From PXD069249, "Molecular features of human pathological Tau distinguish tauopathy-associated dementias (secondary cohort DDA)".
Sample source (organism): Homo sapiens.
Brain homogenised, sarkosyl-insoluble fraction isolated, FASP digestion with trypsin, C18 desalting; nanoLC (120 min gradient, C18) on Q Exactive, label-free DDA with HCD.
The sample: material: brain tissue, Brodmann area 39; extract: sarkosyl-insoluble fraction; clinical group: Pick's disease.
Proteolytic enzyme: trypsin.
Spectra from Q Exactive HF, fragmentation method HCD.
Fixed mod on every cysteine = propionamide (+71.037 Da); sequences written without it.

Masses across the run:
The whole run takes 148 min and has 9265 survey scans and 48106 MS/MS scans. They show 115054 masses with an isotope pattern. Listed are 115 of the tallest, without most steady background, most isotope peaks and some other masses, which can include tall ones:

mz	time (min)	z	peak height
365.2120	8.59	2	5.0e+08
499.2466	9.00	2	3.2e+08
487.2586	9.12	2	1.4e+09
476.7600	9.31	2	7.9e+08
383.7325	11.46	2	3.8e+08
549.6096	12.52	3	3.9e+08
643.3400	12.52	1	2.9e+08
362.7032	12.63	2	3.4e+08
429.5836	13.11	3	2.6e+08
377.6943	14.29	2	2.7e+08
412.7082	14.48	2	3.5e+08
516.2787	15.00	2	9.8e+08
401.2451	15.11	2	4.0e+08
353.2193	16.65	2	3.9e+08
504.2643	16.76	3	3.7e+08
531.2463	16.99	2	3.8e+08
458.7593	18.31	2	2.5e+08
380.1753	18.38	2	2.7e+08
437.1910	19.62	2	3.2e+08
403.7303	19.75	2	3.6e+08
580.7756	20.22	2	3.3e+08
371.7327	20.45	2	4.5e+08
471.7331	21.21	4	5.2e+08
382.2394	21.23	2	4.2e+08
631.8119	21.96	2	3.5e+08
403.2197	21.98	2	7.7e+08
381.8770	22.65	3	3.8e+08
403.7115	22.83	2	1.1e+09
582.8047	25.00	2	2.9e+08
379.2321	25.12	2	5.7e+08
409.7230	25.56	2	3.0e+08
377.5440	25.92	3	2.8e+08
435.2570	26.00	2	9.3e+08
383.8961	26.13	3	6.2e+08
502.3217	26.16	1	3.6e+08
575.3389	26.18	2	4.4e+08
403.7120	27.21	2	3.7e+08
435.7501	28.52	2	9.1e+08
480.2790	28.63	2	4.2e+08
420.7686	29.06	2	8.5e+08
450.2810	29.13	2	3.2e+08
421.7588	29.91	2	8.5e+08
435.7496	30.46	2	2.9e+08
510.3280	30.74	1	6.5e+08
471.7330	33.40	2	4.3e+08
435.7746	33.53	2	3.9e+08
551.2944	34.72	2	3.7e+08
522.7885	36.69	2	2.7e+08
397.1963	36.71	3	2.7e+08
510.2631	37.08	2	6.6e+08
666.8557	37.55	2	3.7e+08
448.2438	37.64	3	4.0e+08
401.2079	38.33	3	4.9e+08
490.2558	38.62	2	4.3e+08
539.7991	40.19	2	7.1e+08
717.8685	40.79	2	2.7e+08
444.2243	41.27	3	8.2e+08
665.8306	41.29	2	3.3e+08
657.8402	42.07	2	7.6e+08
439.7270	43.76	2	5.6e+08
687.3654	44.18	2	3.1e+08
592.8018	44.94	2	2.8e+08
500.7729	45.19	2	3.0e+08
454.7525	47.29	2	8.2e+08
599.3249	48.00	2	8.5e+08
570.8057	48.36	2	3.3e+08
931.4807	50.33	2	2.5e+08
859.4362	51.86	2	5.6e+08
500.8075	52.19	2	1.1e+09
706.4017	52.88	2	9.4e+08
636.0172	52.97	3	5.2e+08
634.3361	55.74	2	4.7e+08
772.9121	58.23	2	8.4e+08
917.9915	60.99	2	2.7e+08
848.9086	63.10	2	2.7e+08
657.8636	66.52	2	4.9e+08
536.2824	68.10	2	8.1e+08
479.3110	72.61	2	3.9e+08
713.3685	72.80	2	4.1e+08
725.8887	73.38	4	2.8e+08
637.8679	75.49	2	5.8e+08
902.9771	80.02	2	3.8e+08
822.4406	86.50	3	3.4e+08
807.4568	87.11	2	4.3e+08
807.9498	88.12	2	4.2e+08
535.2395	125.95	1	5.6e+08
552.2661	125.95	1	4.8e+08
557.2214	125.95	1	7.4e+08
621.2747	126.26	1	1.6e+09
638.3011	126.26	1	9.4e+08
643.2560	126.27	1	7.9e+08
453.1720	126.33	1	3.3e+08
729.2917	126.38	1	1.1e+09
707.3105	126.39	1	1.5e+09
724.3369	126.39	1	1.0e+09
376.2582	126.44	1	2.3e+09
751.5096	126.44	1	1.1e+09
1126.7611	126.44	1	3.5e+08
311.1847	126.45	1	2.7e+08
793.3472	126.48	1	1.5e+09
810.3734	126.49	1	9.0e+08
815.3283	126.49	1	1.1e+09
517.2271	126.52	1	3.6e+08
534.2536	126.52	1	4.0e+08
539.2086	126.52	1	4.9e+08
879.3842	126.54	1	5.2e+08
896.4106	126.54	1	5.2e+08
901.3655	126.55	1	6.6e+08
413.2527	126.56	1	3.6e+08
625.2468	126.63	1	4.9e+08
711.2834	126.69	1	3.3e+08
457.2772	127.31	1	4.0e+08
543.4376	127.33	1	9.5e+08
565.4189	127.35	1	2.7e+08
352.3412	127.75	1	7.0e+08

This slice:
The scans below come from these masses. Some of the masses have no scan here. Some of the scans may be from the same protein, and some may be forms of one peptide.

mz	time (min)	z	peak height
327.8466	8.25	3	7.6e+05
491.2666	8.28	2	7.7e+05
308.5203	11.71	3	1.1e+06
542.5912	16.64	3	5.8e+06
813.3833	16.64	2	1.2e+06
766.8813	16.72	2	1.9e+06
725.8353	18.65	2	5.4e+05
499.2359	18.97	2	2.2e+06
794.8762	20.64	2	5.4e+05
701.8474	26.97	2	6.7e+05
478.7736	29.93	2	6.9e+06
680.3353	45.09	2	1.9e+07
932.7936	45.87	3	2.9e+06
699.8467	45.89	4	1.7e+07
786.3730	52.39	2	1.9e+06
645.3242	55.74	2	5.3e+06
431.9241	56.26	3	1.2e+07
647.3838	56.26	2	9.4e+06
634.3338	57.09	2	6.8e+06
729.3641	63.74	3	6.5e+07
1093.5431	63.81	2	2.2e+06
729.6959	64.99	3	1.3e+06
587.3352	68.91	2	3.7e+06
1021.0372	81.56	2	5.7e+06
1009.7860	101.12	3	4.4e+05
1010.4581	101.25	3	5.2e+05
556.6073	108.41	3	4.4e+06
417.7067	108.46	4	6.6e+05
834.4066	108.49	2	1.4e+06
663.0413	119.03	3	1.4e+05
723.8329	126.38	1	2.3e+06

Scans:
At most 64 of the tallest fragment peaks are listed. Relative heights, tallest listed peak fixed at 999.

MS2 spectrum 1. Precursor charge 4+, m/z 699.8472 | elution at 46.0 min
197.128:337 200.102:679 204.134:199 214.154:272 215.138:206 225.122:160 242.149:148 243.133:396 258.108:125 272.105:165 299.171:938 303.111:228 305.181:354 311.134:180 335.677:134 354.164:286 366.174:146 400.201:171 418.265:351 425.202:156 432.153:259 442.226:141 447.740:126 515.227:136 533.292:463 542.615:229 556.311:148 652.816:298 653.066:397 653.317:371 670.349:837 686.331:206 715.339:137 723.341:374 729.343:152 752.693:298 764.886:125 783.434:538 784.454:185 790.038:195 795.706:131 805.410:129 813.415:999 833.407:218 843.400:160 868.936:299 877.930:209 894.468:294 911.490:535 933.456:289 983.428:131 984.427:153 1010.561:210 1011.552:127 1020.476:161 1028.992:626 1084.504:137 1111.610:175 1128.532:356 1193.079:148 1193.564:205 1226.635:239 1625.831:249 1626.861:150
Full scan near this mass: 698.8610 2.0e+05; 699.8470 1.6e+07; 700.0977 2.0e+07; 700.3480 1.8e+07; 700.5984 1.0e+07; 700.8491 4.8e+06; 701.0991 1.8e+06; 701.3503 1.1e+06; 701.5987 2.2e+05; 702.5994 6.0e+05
Proposed peptide: VAQLEAQCQEPCKDTVQIHDITGK
Posterior probability: 99%
Source protein: Fibrinogen gamma chain (FGG, P02679)
Identified fragments: 197.128 -> int(IT-H2O), 200.102 -> int(AQ), 204.134 -> y2, 214.154 -> int(QL-CO), 215.138 -> int(IT), 225.122 -> int(LE-H2O), 242.149 -> int(QL), 243.133 -> int(LE), 258.108 -> int(QE), 272.105 -> int(PC), 299.171 -> b3, 303.111 -> int(QC), 305.181 -> y3, 335.677 -> y6 2+, 366.174 -> int(IHD), 400.201 -> int(PCK), 418.265 -> y4, 432.153 -> int(CQE), 442.226 -> int(AQLE), 447.740 -> y8-NH3 2+, 515.227 -> int(PCKD), 533.292 -> y5, 542.615 -> y14 3+, 556.311 -> y10 2+, 653.317 -> y6-NH3, 670.349 -> y6, 686.331 -> y17 3+, 715.339 -> int(PCKDTV), 752.693 -> y19 3+, 764.886 -> y13 2+, 783.434 -> y7, 795.706 -> y20 3+, 813.415 -> y14 2+, 833.407 -> y21 3+, 868.936 -> y15-H2O 2+, 877.930 -> y15 2+, 894.468 -> y8-NH3, 911.490 -> y8, 933.456 -> y16-NH3 2+, 1010.561 -> y9, 1020.476 -> y17-NH3 2+, 1028.992 -> y17 2+, 1084.504 -> y18-NH3 2+, 1111.610 -> y10, 1128.532 -> y19 2+, 1226.635 -> y11, 1625.831 -> y14

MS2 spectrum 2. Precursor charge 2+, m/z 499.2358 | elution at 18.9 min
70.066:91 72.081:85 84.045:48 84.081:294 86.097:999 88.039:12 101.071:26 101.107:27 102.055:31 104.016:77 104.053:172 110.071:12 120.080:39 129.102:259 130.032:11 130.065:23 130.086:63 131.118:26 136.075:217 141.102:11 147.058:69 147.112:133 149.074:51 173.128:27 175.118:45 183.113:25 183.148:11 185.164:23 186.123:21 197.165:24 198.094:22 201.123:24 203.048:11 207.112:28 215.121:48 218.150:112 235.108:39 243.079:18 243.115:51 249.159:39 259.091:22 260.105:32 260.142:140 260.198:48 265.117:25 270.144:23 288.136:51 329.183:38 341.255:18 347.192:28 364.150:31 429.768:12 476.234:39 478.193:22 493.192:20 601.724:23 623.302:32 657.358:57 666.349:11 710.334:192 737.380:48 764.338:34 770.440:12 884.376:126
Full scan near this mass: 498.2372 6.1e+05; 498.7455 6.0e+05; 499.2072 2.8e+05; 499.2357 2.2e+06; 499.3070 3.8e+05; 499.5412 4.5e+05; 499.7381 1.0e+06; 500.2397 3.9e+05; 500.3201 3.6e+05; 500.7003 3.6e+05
Proposed peptide: ICSFEEAK
Posterior probability: 99%
Source protein: Serine/threonine-protein phosphatase 2B catalytic subunit beta isoform (PPP3CB, P16298)
Identified fragments: 84.045 -> imm(E-H2O), 84.081 -> imm(K-NH3), 86.097 -> imm(L/I), 101.107 -> imm(K), 102.055 -> imm(E), 120.080 -> imm(F), 129.102 -> y1-H2O, 130.086 -> y1-NH3, 147.112 -> y1, 201.123 -> y2-NH3, 207.112 -> int(SF-CO), 218.150 -> y2, 235.108 -> int(SF), 259.091 -> int(EE), 260.142 -> a2, 288.136 -> b2, 329.183 -> y3-H2O, 347.192 -> y3, 364.150 -> int(SFE), 476.234 -> y4, 493.192 -> int(SFEE), 623.302 -> y5, 710.334 -> y6, 884.376 -> y7

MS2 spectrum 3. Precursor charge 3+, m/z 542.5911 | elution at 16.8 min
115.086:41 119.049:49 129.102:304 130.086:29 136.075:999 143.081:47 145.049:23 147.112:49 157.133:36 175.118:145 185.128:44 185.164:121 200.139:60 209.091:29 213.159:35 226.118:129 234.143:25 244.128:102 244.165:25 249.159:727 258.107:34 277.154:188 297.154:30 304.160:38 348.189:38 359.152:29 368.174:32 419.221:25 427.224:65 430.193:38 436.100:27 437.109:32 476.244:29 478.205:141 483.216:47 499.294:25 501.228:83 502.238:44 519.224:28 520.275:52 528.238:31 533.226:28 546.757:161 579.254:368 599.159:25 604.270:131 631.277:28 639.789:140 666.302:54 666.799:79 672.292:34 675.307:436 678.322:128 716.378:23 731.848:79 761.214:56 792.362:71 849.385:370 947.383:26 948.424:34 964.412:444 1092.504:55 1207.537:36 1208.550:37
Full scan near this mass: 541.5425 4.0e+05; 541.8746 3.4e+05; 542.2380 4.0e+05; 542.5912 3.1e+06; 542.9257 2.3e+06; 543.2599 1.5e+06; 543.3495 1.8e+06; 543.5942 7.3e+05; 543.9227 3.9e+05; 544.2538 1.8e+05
Proposed peptide: YLAADKDGNVTCER
Posterior probability: 99%
Source protein: Fascin (FSCN1, Q16658)
Identified fragments: 115.086 -> int(AA-CO), 136.075 -> imm(Y), 143.081 -> int(AA), 157.133 -> int(LA-CO), 175.118 -> y1, 185.128 -> int(LA), 244.128 -> int(DK), 249.159 -> a2, 258.107 -> int(AAD), 277.154 -> b2, 304.160 -> y2, 348.189 -> b3, 359.152 -> int(DKD), 430.193 -> int(ADKD), 478.205 -> y3, 546.757 -> y9 2+, 579.254 -> y4, 604.270 -> y10 2+, 631.277 -> y11-NH3 2+, 639.789 -> y11 2+, 666.302 -> y12-H2O 2+, 666.799 -> y12-NH3 2+, 675.307 -> y12 2+, 678.322 -> y5, 731.848 -> y13 2+, 792.362 -> y6, 849.385 -> y7, 947.383 -> y8-NH3, 964.412 -> y8, 1092.504 -> y9, 1207.537 -> y10, 1208.550 -> y10 isotope

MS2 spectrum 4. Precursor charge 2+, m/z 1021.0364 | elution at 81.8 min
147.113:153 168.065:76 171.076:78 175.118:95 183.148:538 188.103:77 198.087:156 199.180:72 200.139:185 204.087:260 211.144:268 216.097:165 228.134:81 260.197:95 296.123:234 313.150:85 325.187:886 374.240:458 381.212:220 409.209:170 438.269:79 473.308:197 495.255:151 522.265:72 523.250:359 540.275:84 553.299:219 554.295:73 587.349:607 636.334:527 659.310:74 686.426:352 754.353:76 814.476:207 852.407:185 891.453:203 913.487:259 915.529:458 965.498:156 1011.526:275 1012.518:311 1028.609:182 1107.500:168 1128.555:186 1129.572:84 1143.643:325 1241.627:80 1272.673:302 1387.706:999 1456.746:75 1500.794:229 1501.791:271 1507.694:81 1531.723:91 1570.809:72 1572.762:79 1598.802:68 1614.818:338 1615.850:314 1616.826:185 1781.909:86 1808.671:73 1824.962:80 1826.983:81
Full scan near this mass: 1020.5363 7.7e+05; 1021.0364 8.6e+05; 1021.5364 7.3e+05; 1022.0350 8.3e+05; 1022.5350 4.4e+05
Proposed peptide: none found
Seems to contain ions of: QSPINIDEDLTQVNVNLK, 2+, precursor 1020.54. Ions: 147.113 -> y1, 216.097 -> b2, 260.197 -> y2, 313.150 -> b3, 374.240 -> y3, 473.308 -> y4, 540.275 -> b5, 587.349 -> y5, 814.476 -> y7, 915.529 -> y8, 1028.609 -> y9, 1143.643 -> y10, 1272.673 -> y11, 1387.706 -> y12, 1500.794 -> y13, 1824.962 -> y16

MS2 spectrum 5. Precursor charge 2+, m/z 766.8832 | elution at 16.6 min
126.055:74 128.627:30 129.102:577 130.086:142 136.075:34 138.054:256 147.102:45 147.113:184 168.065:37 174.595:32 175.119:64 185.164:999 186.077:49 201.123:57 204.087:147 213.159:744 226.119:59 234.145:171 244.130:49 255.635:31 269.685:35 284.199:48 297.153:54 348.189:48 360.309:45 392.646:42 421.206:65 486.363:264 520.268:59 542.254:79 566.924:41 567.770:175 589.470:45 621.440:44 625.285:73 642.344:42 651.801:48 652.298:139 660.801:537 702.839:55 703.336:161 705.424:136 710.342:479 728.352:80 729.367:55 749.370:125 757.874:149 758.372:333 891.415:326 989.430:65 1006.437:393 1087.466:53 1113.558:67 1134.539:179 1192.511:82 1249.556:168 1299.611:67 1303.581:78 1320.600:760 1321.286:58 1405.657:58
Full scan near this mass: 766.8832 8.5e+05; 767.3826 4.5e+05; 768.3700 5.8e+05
Proposed peptide: no confident match

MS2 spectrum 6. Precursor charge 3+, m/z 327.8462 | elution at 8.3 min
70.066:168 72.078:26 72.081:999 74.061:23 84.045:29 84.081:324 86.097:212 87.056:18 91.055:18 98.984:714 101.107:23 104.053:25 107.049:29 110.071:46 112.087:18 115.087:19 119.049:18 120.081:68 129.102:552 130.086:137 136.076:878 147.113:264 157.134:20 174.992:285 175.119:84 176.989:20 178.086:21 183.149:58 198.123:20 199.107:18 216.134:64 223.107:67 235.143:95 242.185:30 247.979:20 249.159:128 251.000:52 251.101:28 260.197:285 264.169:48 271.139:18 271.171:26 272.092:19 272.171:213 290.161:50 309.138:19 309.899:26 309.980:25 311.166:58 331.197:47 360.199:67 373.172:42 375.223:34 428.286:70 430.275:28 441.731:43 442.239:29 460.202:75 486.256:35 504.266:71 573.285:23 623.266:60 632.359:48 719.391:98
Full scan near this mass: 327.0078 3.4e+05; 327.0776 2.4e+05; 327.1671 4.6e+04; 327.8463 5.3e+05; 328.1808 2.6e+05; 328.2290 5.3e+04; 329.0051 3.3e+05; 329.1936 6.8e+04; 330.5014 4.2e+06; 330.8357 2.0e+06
Proposed peptide: VYSKEDLK
Posterior probability: 99%
Source protein: Protein-arginine deiminase type-2 (PADI2, Q9Y2J8)
Identified fragments: 72.081 -> imm(V), 74.061 -> y1 2+, 84.045 -> imm(E-H2O), 84.081 -> imm(K-NH3), 86.097 -> imm(L/I), 101.107 -> imm(K), 129.102 -> y1-H2O, 130.086 -> y1-NH3, 136.076 -> imm(Y), 147.113 -> y1, 198.123 -> int(SK-H2O), 216.134 -> int(SK), 223.107 -> int(YS-CO), 235.143 -> a2, 242.185 -> y2-H2O, 251.101 -> int(YS), 260.197 -> y2, 360.199 -> y6 2+, 373.172 -> int(KED), 375.223 -> y3, 441.731 -> y7 2+, 460.202 -> int(SKED), 486.256 -> y4-H2O, 504.266 -> y4, 632.359 -> y5, 719.391 -> y6

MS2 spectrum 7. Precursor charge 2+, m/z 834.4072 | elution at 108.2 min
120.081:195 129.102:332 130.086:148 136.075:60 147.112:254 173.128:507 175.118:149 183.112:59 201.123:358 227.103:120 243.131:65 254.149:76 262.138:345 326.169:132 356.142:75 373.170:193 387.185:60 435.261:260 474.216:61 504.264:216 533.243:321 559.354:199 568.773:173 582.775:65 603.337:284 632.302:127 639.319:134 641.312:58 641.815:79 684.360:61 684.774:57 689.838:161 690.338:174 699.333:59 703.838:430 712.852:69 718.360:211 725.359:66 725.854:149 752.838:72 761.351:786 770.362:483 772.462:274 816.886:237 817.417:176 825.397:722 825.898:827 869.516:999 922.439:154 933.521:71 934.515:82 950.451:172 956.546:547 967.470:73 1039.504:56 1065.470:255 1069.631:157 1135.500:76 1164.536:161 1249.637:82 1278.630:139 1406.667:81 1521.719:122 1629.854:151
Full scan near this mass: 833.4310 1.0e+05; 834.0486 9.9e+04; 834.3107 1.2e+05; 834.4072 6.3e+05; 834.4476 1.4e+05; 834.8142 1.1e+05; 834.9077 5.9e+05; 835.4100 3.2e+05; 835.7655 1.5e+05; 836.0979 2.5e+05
Proposed peptide: SLADELALVDVLEDK, carrying a calcium ion in place of two protons (+37.947 Da) at an undetermined site
Posterior probability: 90%
Source protein: L-lactate dehydrogenase B chain (LDHB, P07195)
Identified fragments: 129.102 -> y1-H2O, 130.086 -> y1-NH3, 147.112 -> y1, 173.128 -> a2, 183.112 -> b2-H2O, 201.123 -> b2, 243.131 -> int(LE), 254.149 -> b3-H2O, 262.138 -> y2, 373.170 -> y3-H2O, 387.185 -> b4, 504.264 -> y4, 603.337 -> y5, 632.302 -> y11-H2O 2+, 641.312 -> y11 2+, 641.815 -> y11 2+ isotope, 718.360 -> y6, 817.417 -> y7, 825.397 -> p-H2O 2+, 825.898 -> p-NH3 2+, 950.451 -> b9, 1065.470 -> b10, 1164.536 -> b11, 1406.667 -> b13, 1521.719 -> b14

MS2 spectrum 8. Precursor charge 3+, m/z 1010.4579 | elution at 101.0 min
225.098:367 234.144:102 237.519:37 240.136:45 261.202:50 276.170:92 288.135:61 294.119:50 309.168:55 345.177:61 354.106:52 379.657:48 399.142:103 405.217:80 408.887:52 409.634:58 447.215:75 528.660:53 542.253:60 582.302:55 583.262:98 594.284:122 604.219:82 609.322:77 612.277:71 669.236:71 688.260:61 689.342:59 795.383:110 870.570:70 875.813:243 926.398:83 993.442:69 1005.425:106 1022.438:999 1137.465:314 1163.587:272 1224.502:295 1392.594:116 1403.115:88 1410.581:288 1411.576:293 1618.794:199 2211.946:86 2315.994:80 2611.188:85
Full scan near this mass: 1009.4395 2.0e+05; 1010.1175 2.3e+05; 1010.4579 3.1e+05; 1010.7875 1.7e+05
Proposed peptide: FKEPPAFGPMCDLLWSDPSEDFGNEK picked at isotope +2
Posterior probability: 90%
Source protein: Serine/threonine-protein phosphatase 2B catalytic subunit beta isoform (PPP3CB, P16298)
Identified fragments: 276.170 -> b2, 405.217 -> b3, 447.215 -> y4, 582.302 -> b5-NH3, 594.284 -> y5, 1005.425 -> y9-NH3, 1022.438 -> y9, 1137.465 -> y10, 1224.502 -> y11, 1392.594 -> y12-H2O, 1410.581 -> y12, 1411.576 -> y12 isotope

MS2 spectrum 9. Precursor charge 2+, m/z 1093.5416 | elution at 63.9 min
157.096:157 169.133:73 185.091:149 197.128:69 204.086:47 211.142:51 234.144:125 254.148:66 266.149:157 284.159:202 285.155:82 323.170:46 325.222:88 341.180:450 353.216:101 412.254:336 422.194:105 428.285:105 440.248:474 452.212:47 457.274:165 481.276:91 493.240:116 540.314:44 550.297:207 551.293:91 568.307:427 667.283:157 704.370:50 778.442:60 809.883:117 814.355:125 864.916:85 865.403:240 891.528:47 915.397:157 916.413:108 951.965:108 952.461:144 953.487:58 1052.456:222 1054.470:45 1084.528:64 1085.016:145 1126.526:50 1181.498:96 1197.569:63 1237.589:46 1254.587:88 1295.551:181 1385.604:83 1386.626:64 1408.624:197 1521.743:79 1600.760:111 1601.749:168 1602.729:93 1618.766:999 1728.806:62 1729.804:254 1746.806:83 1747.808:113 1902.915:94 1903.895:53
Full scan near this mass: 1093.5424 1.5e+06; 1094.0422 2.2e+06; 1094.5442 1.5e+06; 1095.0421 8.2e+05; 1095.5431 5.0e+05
Proposed peptide: SPVGVQPILNEHTFCAGMSK
Posterior probability: 99%
Source protein: Haptoglobin (HP, P00738)
Identified fragments: 157.096 -> a2, 169.133 -> int(PV-CO), 185.091 -> b2, 197.128 -> int(PV), 211.142 -> int(PI), 234.144 -> y2, 254.148 -> int(PVG), 266.149 -> b3-H2O, 284.159 -> b3, 285.155 -> int(GVQ), 323.170 -> b4-H2O, 341.180 -> b4, 353.216 -> int(PVGV), 412.254 -> a5, 440.248 -> b5, 481.276 -> int(PVGVQ), 493.240 -> y5, 540.314 -> a6, 550.297 -> b6-H2O, 568.307 -> b6, 667.283 -> y6, 704.370 -> int(PILNEH), 778.442 -> b8, 809.883 -> y14 2+, 814.355 -> y7, 864.916 -> y15-H2O 2+, 865.403 -> y15-NH3 2+, 891.528 -> b9, 915.397 -> y8, 951.965 -> y17 2+, 952.461 -> y17 2+ isotope, 1052.456 -> y9, 1084.528 -> p-H2O 2+, 1085.016 -> p-NH3 2+, 1181.498 -> y10, 1295.551 -> y11, 1408.624 -> y12, 1600.760 -> y14-H2O, 1601.749 -> y14-NH3, 1618.766 -> y14, 1728.806 -> y15-H2O, 1729.804 -> y15-NH3, 1746.806 -> y15, 1747.808 -> y15 isotope, 1902.915 -> y17

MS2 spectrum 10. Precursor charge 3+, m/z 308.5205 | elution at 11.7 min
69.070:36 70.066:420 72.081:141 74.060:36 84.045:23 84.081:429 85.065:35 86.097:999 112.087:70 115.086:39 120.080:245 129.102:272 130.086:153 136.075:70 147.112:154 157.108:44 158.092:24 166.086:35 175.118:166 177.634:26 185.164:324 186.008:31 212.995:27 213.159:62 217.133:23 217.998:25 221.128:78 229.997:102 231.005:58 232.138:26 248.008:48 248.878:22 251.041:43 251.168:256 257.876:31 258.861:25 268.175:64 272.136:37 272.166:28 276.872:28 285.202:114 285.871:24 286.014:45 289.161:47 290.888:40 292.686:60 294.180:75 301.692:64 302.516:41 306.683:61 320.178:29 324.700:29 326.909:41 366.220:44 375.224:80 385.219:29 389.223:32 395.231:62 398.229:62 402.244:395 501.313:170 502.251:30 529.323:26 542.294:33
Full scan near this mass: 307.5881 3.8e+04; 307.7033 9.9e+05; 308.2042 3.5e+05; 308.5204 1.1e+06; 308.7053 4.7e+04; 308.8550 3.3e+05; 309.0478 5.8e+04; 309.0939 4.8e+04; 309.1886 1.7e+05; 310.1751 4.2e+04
Proposed peptide: RKPFTFK
Posterior probability: 99%
Source protein: Protein-arginine deiminase type-2 (PADI2, Q9Y2J8)
Identified fragments: 70.066 -> imm(P), 74.060 -> y1 2+, 84.081 -> imm(K-NH3), 112.087 -> imm(R-NH3), 120.080 -> imm(F), 129.102 -> y1-H2O, 130.086 -> y1-NH3, 147.112 -> y1, 268.175 -> b2-NH3, 285.202 -> b2, 294.180 -> y2, 302.516 -> p-H2O 3+, 306.683 -> b5-H2O 2+, 320.178 -> y5 2+, 375.224 -> y6-H2O 2+, 389.223 -> b6 2+, 395.231 -> y3, 529.323 -> b4, 542.294 -> y4

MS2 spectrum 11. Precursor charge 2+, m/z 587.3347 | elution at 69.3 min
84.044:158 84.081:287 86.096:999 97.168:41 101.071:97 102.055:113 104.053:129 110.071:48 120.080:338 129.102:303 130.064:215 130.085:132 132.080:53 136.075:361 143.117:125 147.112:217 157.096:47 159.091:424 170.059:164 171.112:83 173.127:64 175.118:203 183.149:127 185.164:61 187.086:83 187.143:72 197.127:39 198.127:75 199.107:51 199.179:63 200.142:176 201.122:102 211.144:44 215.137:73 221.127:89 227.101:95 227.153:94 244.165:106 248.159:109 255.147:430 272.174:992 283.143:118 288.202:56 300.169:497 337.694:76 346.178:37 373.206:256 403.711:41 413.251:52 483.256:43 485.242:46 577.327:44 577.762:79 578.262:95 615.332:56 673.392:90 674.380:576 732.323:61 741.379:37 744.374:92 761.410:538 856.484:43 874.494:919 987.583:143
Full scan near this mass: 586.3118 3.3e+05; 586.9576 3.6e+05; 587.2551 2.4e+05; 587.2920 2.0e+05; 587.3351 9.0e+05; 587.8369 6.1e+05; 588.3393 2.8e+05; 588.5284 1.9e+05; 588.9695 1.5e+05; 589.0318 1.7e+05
Proposed peptide: WLLSPSTTLR
Posterior probability: 99%
Source protein: Protein-arginine deiminase type-2 (PADI2, Q9Y2J8)
Identified fragments: 86.096 -> imm(L/I), 159.091 -> imm(W), 173.127 -> int(LS-CO), 175.118 -> y1, 187.143 -> int(TL-CO), 197.127 -> int(TL-H2O), 201.122 -> int(LS), 215.137 -> int(TL), 272.174 -> a2, 288.202 -> y2, 300.169 -> b2, 337.694 -> y6 2+, 413.251 -> b3, 577.327 -> y5, 674.380 -> y6, 761.410 -> y7, 856.484 -> y8-H2O, 874.494 -> y8, 987.583 -> y9

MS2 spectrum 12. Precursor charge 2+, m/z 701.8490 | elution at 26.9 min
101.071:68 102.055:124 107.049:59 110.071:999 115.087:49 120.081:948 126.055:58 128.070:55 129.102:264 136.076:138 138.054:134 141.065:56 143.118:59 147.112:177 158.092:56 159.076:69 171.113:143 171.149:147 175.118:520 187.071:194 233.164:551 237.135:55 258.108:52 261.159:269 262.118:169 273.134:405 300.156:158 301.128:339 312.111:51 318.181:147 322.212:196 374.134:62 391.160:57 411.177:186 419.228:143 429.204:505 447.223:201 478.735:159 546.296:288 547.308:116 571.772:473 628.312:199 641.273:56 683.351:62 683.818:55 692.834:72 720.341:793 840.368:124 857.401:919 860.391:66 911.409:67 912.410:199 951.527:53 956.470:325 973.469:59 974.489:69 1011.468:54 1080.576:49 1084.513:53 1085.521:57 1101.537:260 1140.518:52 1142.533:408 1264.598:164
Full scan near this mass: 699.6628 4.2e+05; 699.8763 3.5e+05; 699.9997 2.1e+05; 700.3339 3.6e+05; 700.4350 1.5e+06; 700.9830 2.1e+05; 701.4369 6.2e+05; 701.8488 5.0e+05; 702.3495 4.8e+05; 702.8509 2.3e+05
Proposed peptide: FLGEVHCGTNVR
Posterior probability: 99%
Source protein: Protein-arginine deiminase type-2 (PADI2, Q9Y2J8)
Identified fragments: 102.055 -> imm(E), 110.071 -> imm(H), 120.081 -> imm(F), 141.065 -> int(GT-H2O), 143.118 -> int(LG-CO), 158.092 -> y1-NH3, 159.076 -> int(GT), 171.113 -> int(LG), 175.118 -> y1, 187.071 -> int(GE), 233.164 -> a2, 237.135 -> int(VH), 261.159 -> b2, 300.156 -> int(LGE), 312.111 -> int(HC), 318.181 -> b3, 419.228 -> a4, 429.204 -> b7 2+, 447.223 -> b4, 478.735 -> y8 2+, 546.296 -> b5, 571.772 -> y10 2+, 628.312 -> y11 2+, 683.351 -> b6, 692.834 -> p-H2O 2+, 720.341 -> y6, 840.368 -> y7-NH3, 857.401 -> b7, 956.470 -> y8, 1085.521 -> y9, 1142.533 -> y10

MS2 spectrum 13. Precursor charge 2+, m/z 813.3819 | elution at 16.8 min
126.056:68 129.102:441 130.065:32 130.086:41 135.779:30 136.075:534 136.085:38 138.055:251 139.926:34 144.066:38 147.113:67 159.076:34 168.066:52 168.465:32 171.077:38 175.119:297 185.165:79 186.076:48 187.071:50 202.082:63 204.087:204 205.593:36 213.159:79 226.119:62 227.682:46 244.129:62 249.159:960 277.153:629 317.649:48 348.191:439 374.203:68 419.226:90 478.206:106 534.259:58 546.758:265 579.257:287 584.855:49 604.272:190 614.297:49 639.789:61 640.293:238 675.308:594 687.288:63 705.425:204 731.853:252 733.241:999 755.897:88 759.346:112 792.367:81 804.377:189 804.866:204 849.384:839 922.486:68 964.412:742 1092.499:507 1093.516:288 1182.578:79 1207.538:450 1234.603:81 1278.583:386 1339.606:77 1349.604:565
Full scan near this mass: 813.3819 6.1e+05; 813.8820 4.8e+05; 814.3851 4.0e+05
The same neutral mass as scan 3, at another charge and at about the same time. The peaks in common include scan 3's y8, y9, y9 2+, y10, y10 2+, y11 2+, y12 2+ and y13 2+.
Proposed peptide: YLAADKDGNVTCER
Posterior probability: 99%
Source protein: Fascin (FSCN1, Q16658)
Identified fragments: 136.075 -> imm(Y), 159.076 -> int(AD-CO), 175.119 -> y1, 187.071 -> int(AD), 244.129 -> int(DK), 249.159 -> a2, 277.153 -> b2, 348.191 -> b3, 419.226 -> b4, 478.206 -> y3, 534.259 -> b5, 546.758 -> y9 2+, 579.257 -> y4, 604.272 -> y10 2+, 639.789 -> y11 2+, 675.308 -> y12 2+, 731.853 -> y13 2+, 792.367 -> y6, 804.377 -> p-H2O 2+, 804.866 -> p-NH3 2+, 849.384 -> y7, 964.412 -> y8, 1092.499 -> y9, 1207.538 -> y10, 1278.583 -> y11, 1349.604 -> y12

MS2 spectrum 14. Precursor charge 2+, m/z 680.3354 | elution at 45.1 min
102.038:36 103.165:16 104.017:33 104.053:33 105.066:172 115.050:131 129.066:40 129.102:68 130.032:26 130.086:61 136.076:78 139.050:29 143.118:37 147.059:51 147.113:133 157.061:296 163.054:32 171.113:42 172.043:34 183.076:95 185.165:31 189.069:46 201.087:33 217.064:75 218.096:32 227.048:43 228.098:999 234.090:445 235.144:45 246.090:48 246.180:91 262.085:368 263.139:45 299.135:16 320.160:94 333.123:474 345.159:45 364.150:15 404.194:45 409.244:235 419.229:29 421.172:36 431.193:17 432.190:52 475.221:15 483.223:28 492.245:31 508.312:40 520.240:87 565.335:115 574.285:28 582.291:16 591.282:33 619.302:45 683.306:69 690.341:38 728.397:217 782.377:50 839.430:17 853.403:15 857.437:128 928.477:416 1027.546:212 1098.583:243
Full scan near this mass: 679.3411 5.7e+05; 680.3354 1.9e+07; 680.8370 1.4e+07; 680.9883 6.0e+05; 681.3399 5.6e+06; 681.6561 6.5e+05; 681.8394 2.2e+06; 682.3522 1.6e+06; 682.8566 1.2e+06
Proposed peptide: SCAVAEYGVYVK
Posterior probability: 99%
Source protein: Haptoglobin (HP, P00738) (or a close relative)
Identified fragments: 129.102 -> y1-H2O, 130.086 -> y1-NH3, 136.076 -> imm(Y), 143.118 -> int(AV-CO), 147.113 -> y1, 171.113 -> int(AV), 183.076 -> int(AE-H2O), 201.087 -> int(AE), 218.096 -> int(CA-CO), 234.090 -> a2, 235.144 -> int(VY-CO), 246.090 -> int(CA), 246.180 -> y2, 262.085 -> b2, 263.139 -> int(VY), 320.160 -> int(YGV), 333.123 -> b3, 345.159 -> int(CAV), 364.150 -> int(AEY), 404.194 -> a4, 409.244 -> y3, 419.229 -> int(GVYV), 421.172 -> int(AEYG), 432.190 -> b4, 483.223 -> int(YGVY), 508.312 -> y4, 565.335 -> y5, 728.397 -> y6, 839.430 -> y7-H2O, 857.437 -> y7, 928.477 -> y8, 1027.546 -> y9, 1098.583 -> y10

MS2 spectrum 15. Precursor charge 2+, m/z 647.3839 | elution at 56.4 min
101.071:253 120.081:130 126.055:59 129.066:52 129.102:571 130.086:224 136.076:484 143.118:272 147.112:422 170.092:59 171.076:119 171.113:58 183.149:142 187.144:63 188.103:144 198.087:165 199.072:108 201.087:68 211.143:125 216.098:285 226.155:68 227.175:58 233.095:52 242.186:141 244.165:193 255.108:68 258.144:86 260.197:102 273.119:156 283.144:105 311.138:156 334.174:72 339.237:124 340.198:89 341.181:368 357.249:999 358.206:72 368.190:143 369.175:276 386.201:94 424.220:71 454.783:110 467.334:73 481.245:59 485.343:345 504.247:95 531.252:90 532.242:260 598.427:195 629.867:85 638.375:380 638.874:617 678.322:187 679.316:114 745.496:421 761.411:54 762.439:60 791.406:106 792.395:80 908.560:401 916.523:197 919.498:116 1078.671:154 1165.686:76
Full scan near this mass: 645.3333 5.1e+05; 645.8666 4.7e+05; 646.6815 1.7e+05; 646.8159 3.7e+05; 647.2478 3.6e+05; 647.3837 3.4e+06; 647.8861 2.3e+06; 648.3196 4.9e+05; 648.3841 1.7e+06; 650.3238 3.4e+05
Proposed peptide: QSGLYFIKPLK
Posterior probability: 99%
Source protein: Fibrinogen gamma chain (FGG, P02679)
Identified fragments: 101.071 -> a1, 120.081 -> imm(F), 129.102 -> y1-H2O, 130.086 -> y1-NH3, 136.076 -> imm(Y), 143.118 -> int(GL-CO), 147.112 -> y1, 171.113 -> int(GL), 183.149 -> int(PL-CO), 188.103 -> a2, 198.087 -> b2-H2O, 199.072 -> b2-NH3, 211.143 -> int(PL), 216.098 -> b2, 226.155 -> int(KP), 242.186 -> y2-H2O, 255.108 -> b3-H2O, 258.144 -> int(SGL), 260.197 -> y2, 273.119 -> b3, 283.144 -> int(YF-CO), 311.138 -> int(YF), 334.174 -> int(GLY), 339.237 -> y3-H2O, 357.249 -> y3, 358.206 -> a4, 368.190 -> b4-H2O, 369.175 -> b4-NH3, 386.201 -> b4, 424.220 -> int(LYF), 454.783 -> y7 2+, 467.334 -> y4-H2O, 481.245 -> int(GLYF), 485.343 -> y4, 531.252 -> b5-H2O, 532.242 -> b5-NH3, 598.427 -> y5, 638.375 -> p-H2O 2+, 678.322 -> b6-H2O, 745.496 -> y6, 791.406 -> b7-H2O, 792.395 -> b7-NH3, 908.560 -> y7, 919.498 -> b8-H2O, 1078.671 -> y9, 1165.686 -> y10

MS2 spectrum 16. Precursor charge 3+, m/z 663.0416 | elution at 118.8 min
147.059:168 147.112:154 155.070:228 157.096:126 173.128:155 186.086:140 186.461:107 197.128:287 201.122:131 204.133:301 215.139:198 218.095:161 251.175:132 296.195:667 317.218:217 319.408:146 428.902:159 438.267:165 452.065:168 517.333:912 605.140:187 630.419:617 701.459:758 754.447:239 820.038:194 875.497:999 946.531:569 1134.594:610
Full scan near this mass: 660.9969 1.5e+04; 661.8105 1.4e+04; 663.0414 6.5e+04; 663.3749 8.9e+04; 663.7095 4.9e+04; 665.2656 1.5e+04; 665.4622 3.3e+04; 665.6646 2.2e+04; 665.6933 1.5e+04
Proposed peptide: ITVVGVGQVGMACAISILGK
Posterior probability: 99%
Source protein: L-lactate dehydrogenase B chain (LDHB, P07195)
Identified fragments: 147.112 -> y1, 157.096 -> int(VG), 173.128 -> int(TV-CO), 186.086 -> int(GQ), 197.128 -> b2-H2O, 201.122 -> int(TV), 204.133 -> y2, 215.139 -> b2, 296.195 -> b3-H2O, 317.218 -> y3, 517.333 -> y5, 630.419 -> y6, 701.459 -> y7, 754.447 -> b8, 875.497 -> y8, 946.531 -> y9, 1134.594 -> y11

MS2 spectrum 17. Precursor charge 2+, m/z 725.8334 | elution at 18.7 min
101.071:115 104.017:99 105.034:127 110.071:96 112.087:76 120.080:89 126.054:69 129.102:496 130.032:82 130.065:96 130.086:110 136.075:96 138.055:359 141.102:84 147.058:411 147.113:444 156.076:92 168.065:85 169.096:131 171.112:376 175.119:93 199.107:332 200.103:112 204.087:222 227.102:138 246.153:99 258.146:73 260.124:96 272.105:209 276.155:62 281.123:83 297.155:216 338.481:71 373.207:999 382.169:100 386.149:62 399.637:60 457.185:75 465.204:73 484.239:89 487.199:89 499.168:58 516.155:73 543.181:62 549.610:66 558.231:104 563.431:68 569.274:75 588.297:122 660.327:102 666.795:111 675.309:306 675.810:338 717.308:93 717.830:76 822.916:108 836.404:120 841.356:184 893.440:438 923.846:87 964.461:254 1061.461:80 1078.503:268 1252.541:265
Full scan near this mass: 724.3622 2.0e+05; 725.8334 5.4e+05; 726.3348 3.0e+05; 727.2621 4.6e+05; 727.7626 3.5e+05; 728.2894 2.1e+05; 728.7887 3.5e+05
Proposed peptide: TPCNAGTFSQPEK
Posterior probability: 99%
Source protein: Mitotic checkpoint protein BUB3 (BUB3, O43684)
Identified fragments: 101.071 -> imm(Q), 120.080 -> imm(F), 129.102 -> y1-H2O, 130.086 -> y1-NH3, 147.113 -> y1, 171.112 -> a2, 199.107 -> b2, 227.102 -> int(PE), 258.146 -> y2-H2O, 272.105 -> int(PC), 276.155 -> y2, 373.207 -> y3, 386.149 -> int(PCN), 457.185 -> int(PCNA), 484.239 -> y4-NH3, 487.199 -> b4, 558.231 -> b5, 588.297 -> y5, 666.795 -> y12-NH3 2+, 675.309 -> y12 2+, 675.810 -> y12 2+ isotope, 836.404 -> y7, 893.440 -> y8, 964.461 -> y9, 1078.503 -> y10, 1252.541 -> y11

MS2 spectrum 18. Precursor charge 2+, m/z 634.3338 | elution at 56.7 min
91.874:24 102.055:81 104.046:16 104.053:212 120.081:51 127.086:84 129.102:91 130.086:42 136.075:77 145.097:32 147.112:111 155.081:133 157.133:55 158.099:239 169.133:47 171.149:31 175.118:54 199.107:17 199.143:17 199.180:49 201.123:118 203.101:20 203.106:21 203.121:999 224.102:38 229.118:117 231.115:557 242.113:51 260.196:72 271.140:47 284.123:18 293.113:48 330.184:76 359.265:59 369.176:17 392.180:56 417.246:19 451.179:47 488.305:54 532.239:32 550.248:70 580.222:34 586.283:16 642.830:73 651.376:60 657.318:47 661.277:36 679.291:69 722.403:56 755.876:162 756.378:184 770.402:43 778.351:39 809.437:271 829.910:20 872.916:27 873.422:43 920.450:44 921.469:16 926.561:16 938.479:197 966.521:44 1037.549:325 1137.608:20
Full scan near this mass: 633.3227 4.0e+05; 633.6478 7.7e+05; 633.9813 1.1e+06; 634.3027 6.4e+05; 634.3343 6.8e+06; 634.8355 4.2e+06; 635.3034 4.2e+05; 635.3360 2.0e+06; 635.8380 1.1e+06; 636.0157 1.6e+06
Proposed peptide: MVVESAYEVIK
Posterior probability: 99%
Source protein: L-lactate dehydrogenase B chain (LDHB, P07195)
Identified fragments: 102.055 -> imm(E), 104.053 -> imm(M), 129.102 -> y1-H2O, 130.086 -> y1-NH3, 136.075 -> imm(Y), 147.112 -> y1, 171.149 -> int(VV-CO), 199.143 -> int(VV), 201.123 -> int(VE-CO), 203.121 -> a2, 229.118 -> int(VE), 231.115 -> b2, 260.196 -> y2, 293.113 -> int(YE), 330.184 -> b3, 359.265 -> y3, 392.180 -> int(YEV), 451.179 -> int(ESAY), 488.305 -> y4, 651.376 -> y5, 722.403 -> y6, 809.437 -> y7, 938.479 -> y8, 1037.549 -> y9

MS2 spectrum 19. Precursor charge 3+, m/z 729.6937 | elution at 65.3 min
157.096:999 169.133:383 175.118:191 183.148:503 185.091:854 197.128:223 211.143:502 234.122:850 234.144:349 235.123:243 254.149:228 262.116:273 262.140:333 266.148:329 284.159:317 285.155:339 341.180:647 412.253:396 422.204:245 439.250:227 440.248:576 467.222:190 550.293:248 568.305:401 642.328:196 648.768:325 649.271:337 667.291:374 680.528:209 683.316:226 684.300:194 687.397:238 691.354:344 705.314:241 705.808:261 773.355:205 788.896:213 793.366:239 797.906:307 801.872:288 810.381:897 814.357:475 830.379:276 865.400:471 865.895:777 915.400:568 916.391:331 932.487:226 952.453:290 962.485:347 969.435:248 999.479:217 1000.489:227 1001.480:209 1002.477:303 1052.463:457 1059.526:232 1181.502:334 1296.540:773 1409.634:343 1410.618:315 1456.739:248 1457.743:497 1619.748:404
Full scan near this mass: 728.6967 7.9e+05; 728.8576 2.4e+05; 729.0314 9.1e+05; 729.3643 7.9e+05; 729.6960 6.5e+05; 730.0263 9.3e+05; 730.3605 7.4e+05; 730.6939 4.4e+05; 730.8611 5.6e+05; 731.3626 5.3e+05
Against scan 9, this peptide measures about 0.99 Da heavier. Shared peaks include that scan's b5, b6, y2, y6, y7, y8, y9 and y10. Moved by the same mass, divided by the ion's charge: that scan's y11 to 1296.540, y14 to 1619.748, y14 2+ to 810.381, y17 2+ to 952.453.
Proposed peptide: SPVGVQPILN(+0.98)EHTFCAGMSK
Posterior probability: 99%
Source protein: Haptoglobin (HP, P00738)
Identified fragments: 157.096 -> a2, 169.133 -> int(PV-CO), 183.148 -> int(PI-CO), 185.091 -> b2, 197.128 -> int(PV), 211.143 -> int(PI), 234.144 -> y2, 254.149 -> int(PVG), 266.148 -> b3-H2O, 284.159 -> b3, 285.155 -> int(GVQ), 341.180 -> b4, 412.253 -> a5, 422.204 -> y4, 439.250 -> int(PILN(+0.98)), 440.248 -> b5, 550.293 -> b6-H2O, 568.305 -> b6, 648.768 -> y11 2+, 649.271 -> y6-H2O, 667.291 -> y6, 705.314 -> y12 2+, 801.872 -> y14-NH3 2+, 810.381 -> y14 2+, 814.357 -> y7, 865.400 -> y15-H2O 2+, 865.895 -> y15-NH3 2+, 915.400 -> y8, 952.453 -> y17 2+, 1052.463 -> y9, 1181.502 -> y10, 1296.540 -> y11, 1619.748 -> y14

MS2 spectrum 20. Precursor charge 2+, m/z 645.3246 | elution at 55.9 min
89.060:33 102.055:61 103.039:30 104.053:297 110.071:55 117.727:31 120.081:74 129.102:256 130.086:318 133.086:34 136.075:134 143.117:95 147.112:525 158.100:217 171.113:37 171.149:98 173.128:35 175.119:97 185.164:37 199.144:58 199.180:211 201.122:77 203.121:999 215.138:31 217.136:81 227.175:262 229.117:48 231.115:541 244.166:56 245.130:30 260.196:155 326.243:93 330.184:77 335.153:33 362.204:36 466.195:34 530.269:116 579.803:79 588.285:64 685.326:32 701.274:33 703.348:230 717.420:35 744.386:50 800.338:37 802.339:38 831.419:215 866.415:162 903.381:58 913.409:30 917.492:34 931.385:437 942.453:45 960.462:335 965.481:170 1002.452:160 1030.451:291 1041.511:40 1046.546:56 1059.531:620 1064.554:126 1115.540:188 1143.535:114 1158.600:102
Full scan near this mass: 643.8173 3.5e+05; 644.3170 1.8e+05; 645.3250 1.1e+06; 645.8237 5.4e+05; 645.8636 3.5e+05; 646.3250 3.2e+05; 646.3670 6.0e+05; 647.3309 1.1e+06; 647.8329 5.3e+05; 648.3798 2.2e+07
Relative to scan 18, this peptide measures about 21.98 Da heavier. Recurring here: that scan's b2, b3, y1 and y2. Moved by the same mass: scan 18's y6 to 744.386, y7 to 831.419, y8 to 960.462, y9 to 1059.531.
Proposed peptide: MVVESAYEVIK with a sodium ion in place of a proton (+21.982 Da); the site is not settled
Posterior probability: 90%
Source protein: L-lactate dehydrogenase B chain (LDHB, P07195)
Identified fragments: 102.055 -> imm(E), 104.053 -> imm(M), 129.102 -> y1-H2O, 130.086 -> y1-NH3, 136.075 -> imm(Y), 147.112 -> y1, 171.149 -> int(VV-CO), 199.144 -> int(VV), 201.122 -> int(VE-CO), 203.121 -> a2, 229.117 -> int(VE), 231.115 -> b2, 260.196 -> y2, 330.184 -> b3, 530.269 -> y9 2+, 579.803 -> y10 2+, 744.386 -> y6, 831.419 -> y7, 903.381 -> a8, 931.385 -> b8, 942.453 -> y8-H2O, 960.462 -> y8, 1002.452 -> a9, 1030.451 -> b9, 1041.511 -> y9-H2O, 1059.531 -> y9, 1115.540 -> a10, 1143.535 -> b10, 1158.600 -> y10

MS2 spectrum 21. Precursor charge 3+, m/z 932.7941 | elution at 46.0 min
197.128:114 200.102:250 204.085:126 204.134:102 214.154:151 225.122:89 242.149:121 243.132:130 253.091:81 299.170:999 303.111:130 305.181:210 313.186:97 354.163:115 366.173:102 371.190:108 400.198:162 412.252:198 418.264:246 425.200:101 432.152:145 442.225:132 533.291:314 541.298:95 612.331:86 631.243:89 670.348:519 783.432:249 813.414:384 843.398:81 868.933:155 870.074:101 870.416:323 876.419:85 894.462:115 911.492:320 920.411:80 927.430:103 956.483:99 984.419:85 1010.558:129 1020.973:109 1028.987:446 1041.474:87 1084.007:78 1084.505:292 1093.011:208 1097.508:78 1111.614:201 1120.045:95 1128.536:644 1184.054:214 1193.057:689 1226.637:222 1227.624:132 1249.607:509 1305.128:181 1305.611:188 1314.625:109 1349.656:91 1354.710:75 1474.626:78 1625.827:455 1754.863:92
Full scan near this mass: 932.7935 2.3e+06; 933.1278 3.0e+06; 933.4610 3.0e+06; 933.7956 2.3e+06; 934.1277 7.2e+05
The same neutral mass as scan 1, at another charge and at about the same time. Shared peaks include that scan's y8, y9, y10, y11, y14, y14 2+, y17 2+ and y19 2+.
Proposed peptide: VAQLEAQCQEPCKDTVQIHDITGK
Posterior probability: 99%
Source protein: Fibrinogen gamma chain (FGG, P02679)
Identified fragments: 200.102 -> int(AQ), 204.134 -> y2, 214.154 -> int(QL-CO), 225.122 -> int(LE-H2O), 242.149 -> int(QL), 243.132 -> int(LE), 253.091 -> int(HD), 299.170 -> b3, 303.111 -> int(QC), 305.181 -> y3, 313.186 -> int(AQL), 366.173 -> int(IHD), 371.190 -> int(QLE), 400.198 -> int(PCK), 412.252 -> b4, 418.264 -> y4, 432.152 -> int(CQE), 442.225 -> int(AQLE), 533.291 -> y5, 541.298 -> b5, 612.331 -> b6, 670.348 -> y6, 783.432 -> y7, 813.414 -> y14 2+, 868.933 -> y15-H2O 2+, 894.462 -> y8-NH3, 911.492 -> y8, 1010.558 -> y9, 1028.987 -> y17 2+, 1084.007 -> y18-H2O 2+, 1084.505 -> y18-NH3 2+, 1093.011 -> y18 2+, 1111.614 -> y10, 1128.536 -> y19 2+, 1184.054 -> y20-H2O 2+, 1193.057 -> y20 2+, 1226.637 -> y11, 1249.607 -> y21 2+, 1305.128 -> y22-NH3 2+, 1354.710 -> y12, 1625.827 -> y14, 1754.863 -> y15

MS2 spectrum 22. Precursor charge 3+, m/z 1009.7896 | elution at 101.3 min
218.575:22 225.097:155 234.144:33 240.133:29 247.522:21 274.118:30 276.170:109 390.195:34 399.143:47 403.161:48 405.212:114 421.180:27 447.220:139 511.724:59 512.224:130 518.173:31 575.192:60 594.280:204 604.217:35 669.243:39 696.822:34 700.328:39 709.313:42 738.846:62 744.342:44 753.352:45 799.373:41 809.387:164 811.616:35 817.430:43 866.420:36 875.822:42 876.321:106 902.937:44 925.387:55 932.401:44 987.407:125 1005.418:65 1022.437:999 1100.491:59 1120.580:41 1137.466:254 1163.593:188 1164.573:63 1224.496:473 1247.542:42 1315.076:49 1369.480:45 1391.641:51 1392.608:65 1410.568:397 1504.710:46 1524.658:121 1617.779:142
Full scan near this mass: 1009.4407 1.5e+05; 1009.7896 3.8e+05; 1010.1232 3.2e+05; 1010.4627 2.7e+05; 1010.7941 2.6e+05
Proposed peptide: FKEPPAFGPMCDLLWSDPSEDFGNEK
Posterior probability: 99%
Source protein: Serine/threonine-protein phosphatase 2B catalytic subunit beta isoform (PPP3CB, P16298)
Identified fragments: 274.118 -> int(WS), 276.170 -> b2, 390.195 -> y3, 403.161 -> int(CDL), 405.212 -> b3, 447.220 -> y4, 511.724 -> y9 2+, 518.173 -> int(PMCD), 594.280 -> y5, 709.313 -> y6, 744.342 -> b13-NH3 2+, 809.387 -> b14 2+, 817.430 -> b7, 925.387 -> y8, 1005.418 -> y9-NH3, 1022.437 -> y9, 1137.466 -> y10, 1224.496 -> y11, 1410.568 -> y12, 1504.710 -> b13, 1617.779 -> b14

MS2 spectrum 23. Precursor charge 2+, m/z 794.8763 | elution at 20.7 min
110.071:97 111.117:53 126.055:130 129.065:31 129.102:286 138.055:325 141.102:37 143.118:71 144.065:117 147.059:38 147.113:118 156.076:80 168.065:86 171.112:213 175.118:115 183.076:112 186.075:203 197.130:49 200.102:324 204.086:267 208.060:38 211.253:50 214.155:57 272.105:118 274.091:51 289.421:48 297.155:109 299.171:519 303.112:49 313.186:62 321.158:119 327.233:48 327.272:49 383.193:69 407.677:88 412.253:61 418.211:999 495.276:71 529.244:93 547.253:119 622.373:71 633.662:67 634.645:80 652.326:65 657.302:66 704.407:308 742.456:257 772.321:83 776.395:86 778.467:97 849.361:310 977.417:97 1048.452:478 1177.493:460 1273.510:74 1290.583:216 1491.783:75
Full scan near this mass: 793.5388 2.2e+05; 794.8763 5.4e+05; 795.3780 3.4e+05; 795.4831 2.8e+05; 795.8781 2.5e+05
Relative to scan 21, the neutral mass is about 1207.62 Da lighter. Recurring here: that scan's b3 and b4. Moved by the same mass: that scan's y14 to 418.211 (y3 here), y15 to 547.253 (y4 here).
Proposed peptide: VAQLEAQCQEPCK
Posterior probability: 99%
Source protein: Fibrinogen gamma chain (FGG, P02679)
Identified fragments: 129.102 -> y1-H2O, 143.118 -> a2, 147.113 -> y1, 171.112 -> b2, 200.102 -> int(AQ), 272.105 -> int(PC), 299.171 -> b3, 303.112 -> int(QC), 313.186 -> int(AQL), 321.158 -> y2, 412.253 -> b4, 418.211 -> y3, 529.244 -> y4-H2O, 547.253 -> y4, 657.302 -> y5-H2O, 849.361 -> y6, 977.417 -> y7, 1048.452 -> y8, 1177.493 -> y9, 1290.583 -> y10

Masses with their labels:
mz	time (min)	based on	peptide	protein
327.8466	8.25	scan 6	VYSKEDLK	PADI2
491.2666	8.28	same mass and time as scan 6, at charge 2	VYSKEDLK	PADI2
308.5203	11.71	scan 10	RKPFTFK	PADI2
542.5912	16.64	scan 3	YLAADKDGNVTCER	FSCN1
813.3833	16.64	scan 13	YLAADKDGNVTCER	FSCN1
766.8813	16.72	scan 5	unknown	-
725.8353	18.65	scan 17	TPCNAGTFSQPEK	BUB3
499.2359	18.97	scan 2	ICSFEEAK	PPP3CB
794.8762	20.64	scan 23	VAQLEAQCQEPCK	FGG
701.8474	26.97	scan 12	FLGEVHCGTNVR	PADI2
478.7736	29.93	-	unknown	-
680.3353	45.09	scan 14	SCAVAEYGVYVK	HP (or a close relative)
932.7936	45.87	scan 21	VAQLEAQCQEPCKDTVQIHDITGK	FGG
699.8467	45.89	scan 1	VAQLEAQCQEPCKDTVQIHDITGK	FGG
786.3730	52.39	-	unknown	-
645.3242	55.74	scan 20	MVVESAYEVIK with a sodium ion in place of a proton (+21.982 Da); the site is not settled	LDHB
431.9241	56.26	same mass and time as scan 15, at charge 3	QSGLYFIKPLK	FGG
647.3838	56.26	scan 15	QSGLYFIKPLK	FGG
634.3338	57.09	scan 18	MVVESAYEVIK	LDHB
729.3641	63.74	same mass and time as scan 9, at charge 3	SPVGVQPILNEHTFCAGMSK	HP
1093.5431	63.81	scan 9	SPVGVQPILNEHTFCAGMSK	HP
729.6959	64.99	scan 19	SPVGVQPILN(+0.98)EHTFCAGMSK	HP
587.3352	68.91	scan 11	WLLSPSTTLR	PADI2
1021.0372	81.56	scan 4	unknown	-
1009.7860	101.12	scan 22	FKEPPAFGPMCDLLWSDPSEDFGNEK	PPP3CB
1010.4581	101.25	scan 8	FKEPPAFGPMCDLLWSDPSEDFGNEK picked at isotope +2	PPP3CB
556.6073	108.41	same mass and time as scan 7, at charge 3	SLADELALVDVLEDK and a calcium ion in place of two protons (+37.947 Da), position not fixed by the fragments	LDHB
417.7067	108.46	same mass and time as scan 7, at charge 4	SLADELALVDVLEDK with a calcium ion in place of two protons (+37.947 Da); the site is not settled	LDHB
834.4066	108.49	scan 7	SLADELALVDVLEDK + a calcium ion in place of two protons (+37.947 Da) (site open)	LDHB
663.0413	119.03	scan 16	ITVVGVGQVGMACAISILGK	LDHB
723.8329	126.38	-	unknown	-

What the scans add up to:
- Scans 1, 15, 21 and 23: 3 peptides of Fibrinogen gamma chain (FGG, P02679). These scans cover residues 154-177 and 189-199 of its 453 residues.
- Scans 2, 8 and 22: 2 peptides of Serine/threonine-protein phosphatase 2B catalytic subunit beta isoform (PPP3CB, P16298). These scans cover residues 227-252 and 476-483 of its 524 residues.
- Scans 6, 10, 11 and 12: 4 peptides of Protein-arginine deiminase type-2 (PADI2, Q9Y2J8). These scans cover residues 69-78, 172-179 and 641-659 of its 665 residues.
- Scans 7, 16, 18 and 20: 3 peptides of L-lactate dehydrogenase B chain (LDHB, P07195). These scans cover residues 24-58 and 234-244 of its 334 residues.
- Scans 9, 14 and 19: 2 peptides of Haptoglobin (HP, P00738). These scans cover residues 326-345 and 380-391 of its 406 residues. 1 of the peptides could also come from a close relative.